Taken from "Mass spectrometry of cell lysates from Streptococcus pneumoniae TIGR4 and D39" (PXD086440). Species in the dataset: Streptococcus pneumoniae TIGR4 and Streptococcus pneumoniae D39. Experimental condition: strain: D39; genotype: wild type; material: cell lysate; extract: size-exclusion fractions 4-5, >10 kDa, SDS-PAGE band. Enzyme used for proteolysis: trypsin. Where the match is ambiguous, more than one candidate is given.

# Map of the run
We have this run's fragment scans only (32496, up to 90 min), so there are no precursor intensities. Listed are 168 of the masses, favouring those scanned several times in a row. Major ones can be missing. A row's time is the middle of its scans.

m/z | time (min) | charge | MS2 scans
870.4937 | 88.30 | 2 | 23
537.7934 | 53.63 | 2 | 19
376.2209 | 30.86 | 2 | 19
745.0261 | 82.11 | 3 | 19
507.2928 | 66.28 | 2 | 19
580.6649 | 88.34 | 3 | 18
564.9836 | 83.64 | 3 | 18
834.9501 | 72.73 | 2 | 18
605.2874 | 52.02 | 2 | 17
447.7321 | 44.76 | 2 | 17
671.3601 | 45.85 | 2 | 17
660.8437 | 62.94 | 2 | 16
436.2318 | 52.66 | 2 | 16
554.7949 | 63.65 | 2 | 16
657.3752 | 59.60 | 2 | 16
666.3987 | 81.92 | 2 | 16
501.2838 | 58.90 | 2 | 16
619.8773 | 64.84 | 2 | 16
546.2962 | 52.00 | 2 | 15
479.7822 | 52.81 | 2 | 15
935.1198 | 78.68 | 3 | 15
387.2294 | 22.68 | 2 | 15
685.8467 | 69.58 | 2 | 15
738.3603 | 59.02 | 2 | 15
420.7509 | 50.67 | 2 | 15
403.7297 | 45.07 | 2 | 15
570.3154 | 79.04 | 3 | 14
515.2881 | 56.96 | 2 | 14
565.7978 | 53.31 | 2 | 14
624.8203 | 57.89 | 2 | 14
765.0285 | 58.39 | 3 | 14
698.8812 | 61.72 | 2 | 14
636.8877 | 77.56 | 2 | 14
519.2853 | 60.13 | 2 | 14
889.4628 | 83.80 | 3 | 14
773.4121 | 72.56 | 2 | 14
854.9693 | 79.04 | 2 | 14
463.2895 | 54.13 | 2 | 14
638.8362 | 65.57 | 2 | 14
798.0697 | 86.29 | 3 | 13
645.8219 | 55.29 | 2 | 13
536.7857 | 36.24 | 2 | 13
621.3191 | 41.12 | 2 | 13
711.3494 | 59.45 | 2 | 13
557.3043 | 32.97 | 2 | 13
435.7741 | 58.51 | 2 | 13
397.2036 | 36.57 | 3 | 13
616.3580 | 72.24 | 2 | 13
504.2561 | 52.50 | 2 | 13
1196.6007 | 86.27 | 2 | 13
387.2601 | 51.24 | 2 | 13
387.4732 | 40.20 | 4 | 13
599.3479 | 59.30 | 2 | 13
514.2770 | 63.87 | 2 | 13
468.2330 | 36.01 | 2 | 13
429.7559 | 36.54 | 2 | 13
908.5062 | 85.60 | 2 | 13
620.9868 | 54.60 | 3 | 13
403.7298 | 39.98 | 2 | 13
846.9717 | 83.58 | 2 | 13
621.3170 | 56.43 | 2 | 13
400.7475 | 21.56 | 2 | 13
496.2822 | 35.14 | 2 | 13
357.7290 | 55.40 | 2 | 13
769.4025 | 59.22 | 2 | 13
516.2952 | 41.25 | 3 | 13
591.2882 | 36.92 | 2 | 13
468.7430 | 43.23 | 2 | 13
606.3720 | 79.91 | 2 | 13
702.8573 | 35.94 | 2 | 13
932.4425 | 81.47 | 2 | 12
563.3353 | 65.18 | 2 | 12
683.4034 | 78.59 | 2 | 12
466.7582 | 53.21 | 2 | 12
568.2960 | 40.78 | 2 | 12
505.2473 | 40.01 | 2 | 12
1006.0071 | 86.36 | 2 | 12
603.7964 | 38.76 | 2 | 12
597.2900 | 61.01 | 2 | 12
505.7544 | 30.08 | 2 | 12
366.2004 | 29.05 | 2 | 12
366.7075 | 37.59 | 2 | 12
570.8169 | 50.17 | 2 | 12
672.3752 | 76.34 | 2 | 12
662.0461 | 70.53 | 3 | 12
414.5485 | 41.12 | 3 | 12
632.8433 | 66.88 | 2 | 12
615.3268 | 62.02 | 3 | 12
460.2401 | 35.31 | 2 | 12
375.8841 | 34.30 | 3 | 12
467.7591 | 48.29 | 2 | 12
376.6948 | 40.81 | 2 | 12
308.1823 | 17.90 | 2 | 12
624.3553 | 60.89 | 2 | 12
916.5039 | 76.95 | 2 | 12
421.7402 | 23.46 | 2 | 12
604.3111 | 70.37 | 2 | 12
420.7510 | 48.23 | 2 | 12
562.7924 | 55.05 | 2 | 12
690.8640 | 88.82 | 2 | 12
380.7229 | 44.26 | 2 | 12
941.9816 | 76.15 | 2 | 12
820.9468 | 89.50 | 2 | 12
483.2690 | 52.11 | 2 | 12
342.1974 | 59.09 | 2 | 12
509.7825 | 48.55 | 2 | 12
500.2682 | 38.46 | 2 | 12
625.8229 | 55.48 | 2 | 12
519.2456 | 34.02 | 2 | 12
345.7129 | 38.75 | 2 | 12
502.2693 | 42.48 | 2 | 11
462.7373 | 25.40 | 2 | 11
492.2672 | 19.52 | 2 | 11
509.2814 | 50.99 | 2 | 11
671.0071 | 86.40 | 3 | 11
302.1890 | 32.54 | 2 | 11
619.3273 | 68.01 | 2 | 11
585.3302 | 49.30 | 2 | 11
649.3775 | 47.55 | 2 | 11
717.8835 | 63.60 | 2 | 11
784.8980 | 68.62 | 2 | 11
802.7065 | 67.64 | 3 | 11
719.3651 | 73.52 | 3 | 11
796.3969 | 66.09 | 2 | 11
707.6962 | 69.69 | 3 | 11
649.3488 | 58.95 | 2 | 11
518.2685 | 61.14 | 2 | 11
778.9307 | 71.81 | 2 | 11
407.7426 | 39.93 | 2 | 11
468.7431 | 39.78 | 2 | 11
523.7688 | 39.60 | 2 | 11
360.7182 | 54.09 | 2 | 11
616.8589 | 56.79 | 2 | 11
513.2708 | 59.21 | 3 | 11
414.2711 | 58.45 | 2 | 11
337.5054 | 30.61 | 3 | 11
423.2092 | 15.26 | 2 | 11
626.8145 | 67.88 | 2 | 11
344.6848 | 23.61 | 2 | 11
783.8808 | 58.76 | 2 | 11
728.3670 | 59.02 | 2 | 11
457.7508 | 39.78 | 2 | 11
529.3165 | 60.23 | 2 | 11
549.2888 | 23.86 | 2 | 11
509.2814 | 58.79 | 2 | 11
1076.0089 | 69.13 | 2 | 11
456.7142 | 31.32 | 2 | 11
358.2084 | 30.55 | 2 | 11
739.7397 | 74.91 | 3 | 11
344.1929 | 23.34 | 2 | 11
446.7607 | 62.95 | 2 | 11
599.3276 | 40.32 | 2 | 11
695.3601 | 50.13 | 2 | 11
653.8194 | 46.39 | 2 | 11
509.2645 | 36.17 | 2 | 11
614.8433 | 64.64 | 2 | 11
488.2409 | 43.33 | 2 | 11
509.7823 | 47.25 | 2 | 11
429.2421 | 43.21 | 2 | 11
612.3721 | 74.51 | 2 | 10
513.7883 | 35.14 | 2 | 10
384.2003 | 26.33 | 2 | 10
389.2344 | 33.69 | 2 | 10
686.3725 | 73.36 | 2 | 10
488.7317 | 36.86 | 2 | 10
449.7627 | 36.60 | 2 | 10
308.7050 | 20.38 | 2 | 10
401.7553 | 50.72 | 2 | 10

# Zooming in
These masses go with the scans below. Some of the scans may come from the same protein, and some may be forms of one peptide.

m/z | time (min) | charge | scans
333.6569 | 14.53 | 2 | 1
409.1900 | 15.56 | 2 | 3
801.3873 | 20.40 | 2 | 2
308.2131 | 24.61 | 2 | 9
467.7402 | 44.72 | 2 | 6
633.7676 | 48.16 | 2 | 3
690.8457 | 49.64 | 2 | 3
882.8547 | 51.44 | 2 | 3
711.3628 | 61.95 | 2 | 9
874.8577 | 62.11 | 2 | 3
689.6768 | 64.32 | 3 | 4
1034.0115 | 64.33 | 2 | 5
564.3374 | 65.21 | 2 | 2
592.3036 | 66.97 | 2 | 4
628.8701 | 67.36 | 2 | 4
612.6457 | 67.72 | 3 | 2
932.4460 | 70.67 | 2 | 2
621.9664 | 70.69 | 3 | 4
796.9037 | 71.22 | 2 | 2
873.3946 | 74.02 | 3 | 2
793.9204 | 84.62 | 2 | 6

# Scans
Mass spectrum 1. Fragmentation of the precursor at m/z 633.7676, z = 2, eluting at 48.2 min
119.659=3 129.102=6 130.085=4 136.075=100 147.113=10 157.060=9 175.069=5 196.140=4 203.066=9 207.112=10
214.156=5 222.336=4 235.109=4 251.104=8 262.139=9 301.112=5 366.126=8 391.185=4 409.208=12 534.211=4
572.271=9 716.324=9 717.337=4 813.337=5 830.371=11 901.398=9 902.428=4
Assigned peaks: 147.113 = y1 +K, 262.139 = y2 +D, 409.208 = y3 +F, 572.271 = y4 +Y, 716.324 = y6 +GS, 830.371 = y7 +N, 901.398 = y8 +A, 203.066 = b2 +SD, 366.126 = b3 +Y, 129.102 = y1-H2O, 130.085 = y1-NH3, 813.337 = y7-NH3, 175.069 = a2, 207.112 = internal YA-CO, 235.109 = internal YA, 251.104 = internal SY, 136.075 = immonium Y
Interpretation: SDYANGSYFDK
Confidence in the match: very high, 99%
Source protein: Ribonucleoside-diphosphate reductase (nrdE, A0A0H2ZNG8)

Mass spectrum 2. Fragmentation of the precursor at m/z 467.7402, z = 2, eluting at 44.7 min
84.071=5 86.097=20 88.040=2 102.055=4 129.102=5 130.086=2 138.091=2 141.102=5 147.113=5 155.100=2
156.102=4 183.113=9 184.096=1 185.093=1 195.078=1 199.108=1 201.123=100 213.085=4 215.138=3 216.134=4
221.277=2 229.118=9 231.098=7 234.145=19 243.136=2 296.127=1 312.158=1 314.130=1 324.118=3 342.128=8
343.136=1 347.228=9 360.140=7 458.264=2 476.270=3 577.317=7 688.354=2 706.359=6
Assigned peaks: 147.113 = y1 +K, 234.145 = y2 +S, 347.228 = y3 +I, 476.270 = y4 +E, 577.317 = y5 +T, 706.359 = y6 +E, 229.118 = b2 +DL, 129.102 = y1-H2O, 130.086 = y1-NH3, 216.134 = y2-H2O, 458.264 = y4-H2O, 688.354 = y6-H2O, 88.040 = a1, 201.123 = a2, 213.085 = internal ET-H2O, 215.138 = internal LE-CO, 231.098 = internal ET, 243.136 = internal LE, 342.128 = internal ETE-H2O, 360.140 = internal ETE, 86.097 = immonium L/I, 102.055 = immonium E
Interpretation: DLETEISK
Confidence in the match: very high, 99%
Source protein: Ribonucleoside-diphosphate reductase (nrdE, A0A0H2ZNG8)

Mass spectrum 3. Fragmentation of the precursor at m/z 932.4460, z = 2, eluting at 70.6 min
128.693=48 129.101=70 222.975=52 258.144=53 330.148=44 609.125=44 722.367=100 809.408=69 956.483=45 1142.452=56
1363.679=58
Assigned peaks: 722.367 = y6, 809.408 = y7 +S, 956.483 = y8 +F, 1363.679 = y11 +MYL, 129.101 = y1-H2O, 258.144 = y2-H2O
Interpretation: KNEEMYLFSPYSVEK
Confidence in the match: high, 90%
Source protein: Ribonucleoside-diphosphate reductase (nrdE, A0A0H2ZNG8)

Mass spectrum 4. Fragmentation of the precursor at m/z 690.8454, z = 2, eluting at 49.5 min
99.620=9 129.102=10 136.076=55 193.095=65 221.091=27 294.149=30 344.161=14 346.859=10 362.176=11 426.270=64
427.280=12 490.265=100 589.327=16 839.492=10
Assigned peaks: 294.149 = y2 +M[Oxidation]K, 490.265 = y4 +PV, 589.327 = y5 +V, 221.091 = b2 +GY, 129.102 = y1-H2O, 426.270 = y4-CH4SO, 193.095 = a2, 344.161 = internal PVM[Oxidation], 136.076 = immonium Y
Interpretation: GYEGAASGVVPVM[Oxidation]K
Confidence in the match: high, 90%
Source protein: Ribonucleoside-diphosphate reductase (nrdE, A0A0H2ZNG8)

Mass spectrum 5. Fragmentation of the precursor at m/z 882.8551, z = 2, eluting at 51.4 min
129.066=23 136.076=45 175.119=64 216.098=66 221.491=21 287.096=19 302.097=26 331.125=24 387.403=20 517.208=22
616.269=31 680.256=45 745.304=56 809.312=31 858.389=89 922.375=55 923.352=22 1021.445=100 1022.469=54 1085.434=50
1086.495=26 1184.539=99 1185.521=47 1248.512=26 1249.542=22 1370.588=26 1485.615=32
Assigned peaks: 175.119 = y1 +R, 809.312 = y6, 922.375 = y7 +L, 1248.512 = y9 +YY, 216.098 = b2 +TN, 331.125 = b3 +D, 680.256 = b6 +GEY, 1085.434 = b9 +YLE, 616.269 = y5-CH4SO, 858.389 = y7-CH4SO, 1370.588 = y11-CH4SO, 1485.615 = y12-CH4SO, 287.096 = internal NDG, 302.097 = internal DGE, 136.076 = immonium Y
Interpretation: TNDGEYYLENM[Oxidation]EDR
Confidence in the match: very high, 99%
Source protein: Ribonucleoside-diphosphate reductase (nrdE, A0A0H2ZNG8)

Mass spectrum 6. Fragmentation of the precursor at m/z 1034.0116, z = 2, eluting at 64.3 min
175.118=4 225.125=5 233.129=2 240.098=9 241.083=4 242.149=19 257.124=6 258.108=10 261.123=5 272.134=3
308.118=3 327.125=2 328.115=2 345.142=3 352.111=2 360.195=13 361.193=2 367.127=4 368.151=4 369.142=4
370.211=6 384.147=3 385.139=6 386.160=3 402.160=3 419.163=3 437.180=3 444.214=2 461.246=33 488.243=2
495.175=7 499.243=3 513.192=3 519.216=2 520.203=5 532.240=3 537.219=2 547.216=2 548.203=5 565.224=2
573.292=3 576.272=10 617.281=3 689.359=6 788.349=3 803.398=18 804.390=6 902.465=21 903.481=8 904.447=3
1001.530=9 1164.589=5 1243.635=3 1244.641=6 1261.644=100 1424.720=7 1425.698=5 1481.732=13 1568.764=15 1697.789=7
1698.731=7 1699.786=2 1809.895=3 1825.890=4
Assigned peaks: 175.118 = y1 +R, 360.195 = y3 +AN, 461.246 = y4 +T, 576.272 = y5 +D, 689.359 = y6 +I, 803.398 = y7 +N, 902.465 = y8 +V, 1001.530 = y9 +V, 1164.589 = y10 +Y, 1261.644 = y11 +P, 1424.720 = y12 +Y, 1481.732 = y13 +G, 1568.764 = y14 +S, 1697.789 = y15 +E, 1825.890 = y16 +Q, 242.149 = b2 +LQ, 370.211 = b3 +Q, 499.243 = b4 +E, 272.134 = y2-NH3, 444.214 = y4-NH3, 1243.635 = y11-H2O, 1244.641 = y11-NH3, 904.447 = y16-H2O 2+, 225.125 = b2-NH3, 788.349 = b7-H2O, 233.129 = internal YP-CO, 240.098 = internal QE-H2O, 257.124 = internal QQ, 258.108 = internal QE, 261.123 = internal YP, 345.142 = internal QES, 402.160 = internal QESG
Interpretation: LQQESGYPYVVNIDTANR
Confidence in the match: very high, 99%
Source protein: Ribonucleoside-diphosphate reductase (nrdE, A0A0H2ZNG8)

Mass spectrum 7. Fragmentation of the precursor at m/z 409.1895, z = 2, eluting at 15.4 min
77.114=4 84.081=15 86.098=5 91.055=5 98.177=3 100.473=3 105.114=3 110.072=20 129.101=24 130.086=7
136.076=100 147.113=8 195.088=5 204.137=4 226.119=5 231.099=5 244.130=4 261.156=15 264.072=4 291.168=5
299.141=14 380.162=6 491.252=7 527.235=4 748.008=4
Assigned peaks: no ion series assigned
Interpretation: unassigned

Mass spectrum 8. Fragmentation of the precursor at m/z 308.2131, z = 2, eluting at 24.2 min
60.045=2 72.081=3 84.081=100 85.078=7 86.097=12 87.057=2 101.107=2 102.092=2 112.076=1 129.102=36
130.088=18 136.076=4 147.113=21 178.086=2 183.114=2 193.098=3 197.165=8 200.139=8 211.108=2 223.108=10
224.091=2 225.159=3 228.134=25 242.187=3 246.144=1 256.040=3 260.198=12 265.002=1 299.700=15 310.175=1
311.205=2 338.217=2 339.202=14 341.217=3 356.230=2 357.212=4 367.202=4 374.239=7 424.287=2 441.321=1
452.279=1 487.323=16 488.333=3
Assigned peaks: no ion series assigned
Interpretation: not identified

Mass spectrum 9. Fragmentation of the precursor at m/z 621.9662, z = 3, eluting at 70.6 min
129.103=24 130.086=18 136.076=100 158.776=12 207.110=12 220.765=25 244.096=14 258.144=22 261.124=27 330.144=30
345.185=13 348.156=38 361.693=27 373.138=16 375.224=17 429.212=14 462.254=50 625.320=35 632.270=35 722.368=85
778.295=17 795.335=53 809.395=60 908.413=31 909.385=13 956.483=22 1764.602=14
The same neutral mass as scan 3, in a different charge state and at about the same time. Shared peaks include that scan's y6, y7 and y8.
Assigned peaks: 375.224 = y3 +VEK, 462.254 = y4 +S, 625.320 = y5 +Y, 722.368 = y6 +P, 361.693 = y6 2+, 809.395 = y7 +S, 956.483 = y8 +F, 632.270 = b5, 795.335 = b6 +Y, 908.413 = b7 +L, 129.103 = y1-H2O, 130.086 = y1-NH3, 258.144 = y2-H2O, 778.295 = b6-NH3, 261.124 = internal PY, 330.144 = internal SPY-H2O, 348.156 = internal SPY, 373.138 = internal NEE, 136.076 = immonium Y
Interpretation: KNEEMYLFSPYSVEK
Confidence in the match: very high, 99%
Source protein: Ribonucleoside-diphosphate reductase (nrdE, A0A0H2ZNG8)

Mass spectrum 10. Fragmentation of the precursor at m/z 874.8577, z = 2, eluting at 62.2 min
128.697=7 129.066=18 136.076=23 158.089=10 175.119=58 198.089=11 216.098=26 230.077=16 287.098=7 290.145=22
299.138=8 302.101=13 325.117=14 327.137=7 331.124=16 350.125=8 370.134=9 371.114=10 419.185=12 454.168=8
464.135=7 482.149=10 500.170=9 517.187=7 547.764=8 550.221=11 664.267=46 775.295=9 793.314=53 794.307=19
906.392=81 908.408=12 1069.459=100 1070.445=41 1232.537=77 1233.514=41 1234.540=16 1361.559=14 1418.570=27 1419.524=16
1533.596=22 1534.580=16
Against scan 5, this peptide measures about 15.99 Da lighter. Recurring here: scan 5's b2, b3 and y1. Shifted by that mass: scan 5's y6 to 793.314, y7 to 906.392, y9 to 1232.537.
Assigned peaks: 175.119 = y1 +R, 290.145 = y2 +D, 419.185 = y3 +E, 550.221 = y4 +M, 664.267 = y5 +N, 793.314 = y6 +E, 906.392 = y7 +L, 1069.459 = y8 +Y, 1232.537 = y9 +Y, 1361.559 = y10 +E, 1418.570 = y11 +G, 1533.596 = y12 +D, 216.098 = b2 +TN, 331.124 = b3 +D, 517.187 = b5 +GE, 775.295 = y6-H2O, 198.089 = b2-H2O, 370.134 = b4-H2O, 371.114 = b4-NH3, 500.170 = b5-NH3, 230.077 = internal ND, 287.098 = internal NDG, 136.076 = immonium Y
Interpretation: TNDGEYYLENMEDR
Confidence in the match: very high, 99%
Source protein: Ribonucleoside-diphosphate reductase (nrdE, A0A0H2ZNG8)

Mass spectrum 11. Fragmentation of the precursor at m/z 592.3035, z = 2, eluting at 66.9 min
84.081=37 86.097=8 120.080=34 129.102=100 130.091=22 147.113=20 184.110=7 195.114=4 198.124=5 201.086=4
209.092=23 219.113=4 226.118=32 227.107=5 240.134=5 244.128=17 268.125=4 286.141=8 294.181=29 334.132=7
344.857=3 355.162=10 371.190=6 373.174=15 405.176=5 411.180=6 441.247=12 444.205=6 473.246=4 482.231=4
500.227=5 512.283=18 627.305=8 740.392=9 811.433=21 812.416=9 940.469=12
Assigned peaks: 147.113 = y1 +K, 294.181 = y2 +F, 441.247 = y3 +F, 512.283 = y4 +A, 627.305 = y5 +D, 740.392 = y6 +L, 811.433 = y7 +A, 940.469 = y8 +E, 244.128 = b2 +DK, 373.174 = b3 +E, 444.205 = b4 +A, 129.102 = y1-H2O, 226.118 = b2-H2O, 227.107 = b2-NH3, 355.162 = b3-H2O, 201.086 = internal EA, 219.113 = internal AF, 371.190 = internal ALDA, 84.081 = immonium K-NH3, 86.097 = immonium L/I, 120.080 = immonium F
Interpretation: DKEALDAFFK
Confidence in the match: very high, 99%
Source protein: Ribonucleoside-diphosphate reductase (nrdE, A0A0H2ZNG8)

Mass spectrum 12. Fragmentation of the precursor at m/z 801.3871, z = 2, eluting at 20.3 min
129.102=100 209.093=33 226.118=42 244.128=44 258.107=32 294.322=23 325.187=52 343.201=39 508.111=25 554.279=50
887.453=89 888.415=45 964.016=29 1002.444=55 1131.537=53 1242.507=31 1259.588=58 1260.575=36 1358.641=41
Assigned peaks: 554.279 = y4, 887.453 = y7 +GLY, 1131.537 = y9 +ED, 1259.588 = y10 +Q, 1358.641 = y11 +V, 244.128 = b2 +DK, 343.201 = b3 +V, 226.118 = b2-H2O, 325.187 = b3-H2O
Interpretation: DKVQEDGLYHQNR
Confidence in the match: high, 90%
Source protein: Ribonucleoside-diphosphate reductase (nrdE, A0A0H2ZNG8)

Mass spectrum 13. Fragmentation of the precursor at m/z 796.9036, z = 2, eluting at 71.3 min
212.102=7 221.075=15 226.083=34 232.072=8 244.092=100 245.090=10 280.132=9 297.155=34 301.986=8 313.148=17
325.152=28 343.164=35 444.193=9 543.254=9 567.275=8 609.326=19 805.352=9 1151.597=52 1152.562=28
Assigned peaks: 609.326 = y5, 1151.597 = y10, 244.092 = b2 +EN, 343.164 = b3 +V, 226.083 = b2-H2O, 325.152 = b3-H2O, 212.102 = internal PN, 313.148 = internal PNT, 444.193 = internal PNTM
Interpretation: ENVVPNTMVFDSIK
Confidence in the match: high, 90%
Source protein: Ribonucleoside-diphosphate reductase (nrdE, A0A0H2ZNG8)

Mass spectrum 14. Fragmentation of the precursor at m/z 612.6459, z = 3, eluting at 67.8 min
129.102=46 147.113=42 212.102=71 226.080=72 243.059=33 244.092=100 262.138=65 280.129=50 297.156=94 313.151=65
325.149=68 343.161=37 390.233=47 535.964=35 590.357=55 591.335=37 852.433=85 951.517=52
Compared with scan 13, this peptide measures about 243.12 Da heavier. The peaks in common include that scan's b2 and b3. Moved by the same mass: scan 13's y5 to 852.433 (y7 here).
Assigned peaks: 147.113 = y1 +K, 262.138 = y2 +D, 390.233 = y3 +K, 590.357 = y5 +SI, 852.433 = y7 +FD, 951.517 = y8 +V, 244.092 = b2 +EN, 343.161 = b3 +V, 129.102 = y1-H2O, 226.080 = b2-H2O, 325.149 = b3-H2O, 212.102 = internal PN, 313.151 = internal PNT
Interpretation: ENVVPNTMVFDSIKDK
Confidence in the match: very high, 99%
Source protein: Ribonucleoside-diphosphate reductase (nrdE, A0A0H2ZNG8)

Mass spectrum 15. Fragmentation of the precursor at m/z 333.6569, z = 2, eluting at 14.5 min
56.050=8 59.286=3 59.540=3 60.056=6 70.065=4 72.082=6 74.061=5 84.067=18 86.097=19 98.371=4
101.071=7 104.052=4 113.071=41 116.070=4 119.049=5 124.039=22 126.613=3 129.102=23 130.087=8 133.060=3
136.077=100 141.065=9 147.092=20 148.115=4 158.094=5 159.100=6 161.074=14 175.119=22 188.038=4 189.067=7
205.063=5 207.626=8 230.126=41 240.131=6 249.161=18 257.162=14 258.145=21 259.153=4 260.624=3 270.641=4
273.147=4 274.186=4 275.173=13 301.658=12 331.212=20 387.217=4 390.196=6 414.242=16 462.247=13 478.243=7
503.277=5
Assigned peaks: no ion series assigned
Interpretation: none found

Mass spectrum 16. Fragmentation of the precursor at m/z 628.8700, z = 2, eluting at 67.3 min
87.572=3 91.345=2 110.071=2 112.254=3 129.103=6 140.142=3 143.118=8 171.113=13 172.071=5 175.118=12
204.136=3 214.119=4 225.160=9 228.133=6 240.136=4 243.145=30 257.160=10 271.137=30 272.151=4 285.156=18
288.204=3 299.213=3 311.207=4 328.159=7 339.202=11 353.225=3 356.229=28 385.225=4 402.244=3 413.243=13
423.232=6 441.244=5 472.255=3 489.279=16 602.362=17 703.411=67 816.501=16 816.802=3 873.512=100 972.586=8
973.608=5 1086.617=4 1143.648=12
Assigned peaks: 175.118 = y1 +R, 288.204 = y2 +L, 402.244 = y3 +N, 489.279 = y4 +S, 602.362 = y5 +L, 703.411 = y6 +T, 816.501 = y7 +I, 873.512 = y8 +G, 972.586 = y9 +V, 1086.617 = y11 +GG, 1143.648 = y12 +G, 171.113 = b2 +IG, 228.133 = b3 +G, 285.156 = b4 +G, 441.244 = b6 +VG, 385.225 = y3-NH3, 472.255 = y4-NH3, 423.232 = b6-H2O, 143.118 = a2, 257.160 = a4, 172.071 = internal GGG, 214.119 = internal GGV
Interpretation: IGGGVGITLSNLR
Confidence in the match: very high, 99%
Source protein: Ribonucleoside-diphosphate reductase (nrdE, A0A0H2ZNG8)

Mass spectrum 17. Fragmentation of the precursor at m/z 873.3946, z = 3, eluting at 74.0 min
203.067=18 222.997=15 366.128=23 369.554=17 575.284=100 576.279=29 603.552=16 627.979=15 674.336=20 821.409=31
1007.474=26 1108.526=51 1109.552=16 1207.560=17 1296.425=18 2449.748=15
Assigned peaks: 575.284 = y5, 674.336 = y6 +V, 821.409 = y7 +F, 1007.474 = y9 +GE, 1108.526 = y10 +T, 203.067 = b2 +SD, 366.128 = b3 +Y
Interpretation: SDYANGSYFDKYVTGEFVPTSDR
Confidence in the match: high, 90%
Source protein: Ribonucleoside-diphosphate reductase (nrdE, A0A0H2ZNG8)

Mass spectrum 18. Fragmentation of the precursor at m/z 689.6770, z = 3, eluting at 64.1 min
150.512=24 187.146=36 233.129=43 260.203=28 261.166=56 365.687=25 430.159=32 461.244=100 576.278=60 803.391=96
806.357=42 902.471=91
The same neutral mass as scan 6, in a different charge state and at about the same time. The peaks in common include that scan's y4, y5, y7 and y8.
Assigned peaks: 461.244 = y4, 576.278 = y5 +D, 803.391 = y7 +NI, 902.471 = y8 +V, 806.357 = b7
Interpretation: LQQESGYPYVVNIDTANR
Confidence in the match: high, 90%
Source protein: Ribonucleoside-diphosphate reductase (nrdE, A0A0H2ZNG8)

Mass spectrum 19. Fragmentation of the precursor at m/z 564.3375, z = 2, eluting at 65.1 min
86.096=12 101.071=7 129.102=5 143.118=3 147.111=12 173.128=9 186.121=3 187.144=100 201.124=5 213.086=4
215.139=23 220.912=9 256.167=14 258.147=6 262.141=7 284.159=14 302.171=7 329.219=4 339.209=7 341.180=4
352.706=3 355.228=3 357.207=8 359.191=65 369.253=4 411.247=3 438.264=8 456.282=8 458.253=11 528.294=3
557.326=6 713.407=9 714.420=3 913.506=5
Assigned peaks: 147.111 = y1 +K, 262.141 = y2 +D, 359.191 = y3 +P, 458.253 = y4 +V, 557.326 = y5 +V, 713.407 = y7 +GV, 357.207 = y7 2+, 215.139 = b2 +TL, 302.171 = b3 +S, 129.102 = y1-H2O, 341.180 = y3-H2O, 284.159 = b3-H2O, 187.144 = a2, 173.128 = internal LS-CO, 201.124 = internal LS, 213.086 = internal PD, 256.167 = internal GVV, 86.096 = immonium L/I
Interpretation: TLSLGVVVPDK
Confidence in the match: very high, 99%
Source protein: Ribonucleoside-diphosphate reductase (nrdE, A0A0H2ZNG8)

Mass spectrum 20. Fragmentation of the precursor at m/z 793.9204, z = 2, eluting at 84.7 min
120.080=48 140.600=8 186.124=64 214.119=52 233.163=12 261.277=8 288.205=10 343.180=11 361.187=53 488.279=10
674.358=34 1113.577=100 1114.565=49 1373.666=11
Assigned peaks: 288.205 = y2 +LR, 488.279 = y4 +AE, 674.358 = y5 +W, 1113.577 = y10, 214.119 = b2 +NV, 361.187 = b3 +F, 343.180 = b3-H2O, 186.124 = a2, 120.080 = immonium F
Interpretation: NVFIPGVADWAELR
Confidence in the match: high, 90%
Source protein: Ribonucleoside-diphosphate reductase (nrdE, A0A0H2ZNG8)

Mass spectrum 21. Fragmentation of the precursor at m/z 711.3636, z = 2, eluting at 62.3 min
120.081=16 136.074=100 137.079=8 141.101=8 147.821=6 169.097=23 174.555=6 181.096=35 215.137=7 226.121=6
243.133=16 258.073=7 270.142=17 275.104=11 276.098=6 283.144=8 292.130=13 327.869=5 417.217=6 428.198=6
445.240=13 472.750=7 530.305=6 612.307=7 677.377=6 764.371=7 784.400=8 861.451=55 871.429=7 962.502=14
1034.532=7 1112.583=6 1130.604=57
Assigned peaks: 417.217 = y4, 530.305 = y5 +L, 677.377 = y6 +F, 861.451 = y8 +PS, 962.502 = y9 +T, 1130.604 = y11 +PA, 292.130 = b2 +YQ, 472.750 = y9-H2O 2+, 1112.583 = y11-H2O, 275.104 = b2-NH3, 141.101 = internal PA-CO, 169.097 = internal PA, 226.121 = internal QP, 120.081 = immonium F, 136.074 = immonium Y, 137.079 = immonium Y M+1
Interpretation: YQPATPSFLNAGR
Confidence in the match: very high, 99%
Source protein: Ribonucleoside-diphosphate reductase (nrdE, A0A0H2ZNG8)

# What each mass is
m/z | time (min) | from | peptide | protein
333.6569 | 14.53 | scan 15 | no label | -
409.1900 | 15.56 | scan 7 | no label | -
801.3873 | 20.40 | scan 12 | DKVQEDGLYHQNR | nrdE
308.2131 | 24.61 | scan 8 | no label | -
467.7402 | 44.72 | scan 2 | DLETEISK | nrdE
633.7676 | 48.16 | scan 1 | SDYANGSYFDK | nrdE
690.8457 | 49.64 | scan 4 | GYEGAASGVVPVM[Oxidation]K | nrdE
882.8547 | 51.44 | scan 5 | TNDGEYYLENM[Oxidation]EDR | nrdE
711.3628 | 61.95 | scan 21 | YQPATPSFLNAGR | nrdE
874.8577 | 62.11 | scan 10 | TNDGEYYLENMEDR | nrdE
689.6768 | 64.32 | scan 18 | LQQESGYPYVVNIDTANR | nrdE
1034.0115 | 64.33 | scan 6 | LQQESGYPYVVNIDTANR | nrdE
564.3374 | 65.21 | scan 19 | TLSLGVVVPDK | nrdE
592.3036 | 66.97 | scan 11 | DKEALDAFFK | nrdE
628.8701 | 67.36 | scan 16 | IGGGVGITLSNLR | nrdE
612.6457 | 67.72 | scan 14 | ENVVPNTMVFDSIKDK | nrdE
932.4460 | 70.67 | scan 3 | KNEEMYLFSPYSVEK | nrdE
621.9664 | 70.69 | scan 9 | KNEEMYLFSPYSVEK | nrdE
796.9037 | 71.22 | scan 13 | ENVVPNTMVFDSIK | nrdE
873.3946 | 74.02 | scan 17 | SDYANGSYFDKYVTGEFVPTSDR | nrdE
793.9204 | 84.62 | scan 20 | NVFIPGVADWAELR | nrdE

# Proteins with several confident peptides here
- Scans 1, 2, 3, 4, 5, 6, 9, 10, 11, 12, 13, 14, 16, 17, 18, 19, 20 and 21: 15 peptides of Ribonucleoside-diphosphate reductase (nrdE, A0A0H2ZNG8). These scans cover residues 31-56, 110-123, 151-163, 197-209, 217-230, 279-289, 296-310, 343-368, 520-542 and 549-575 of its 719 residues.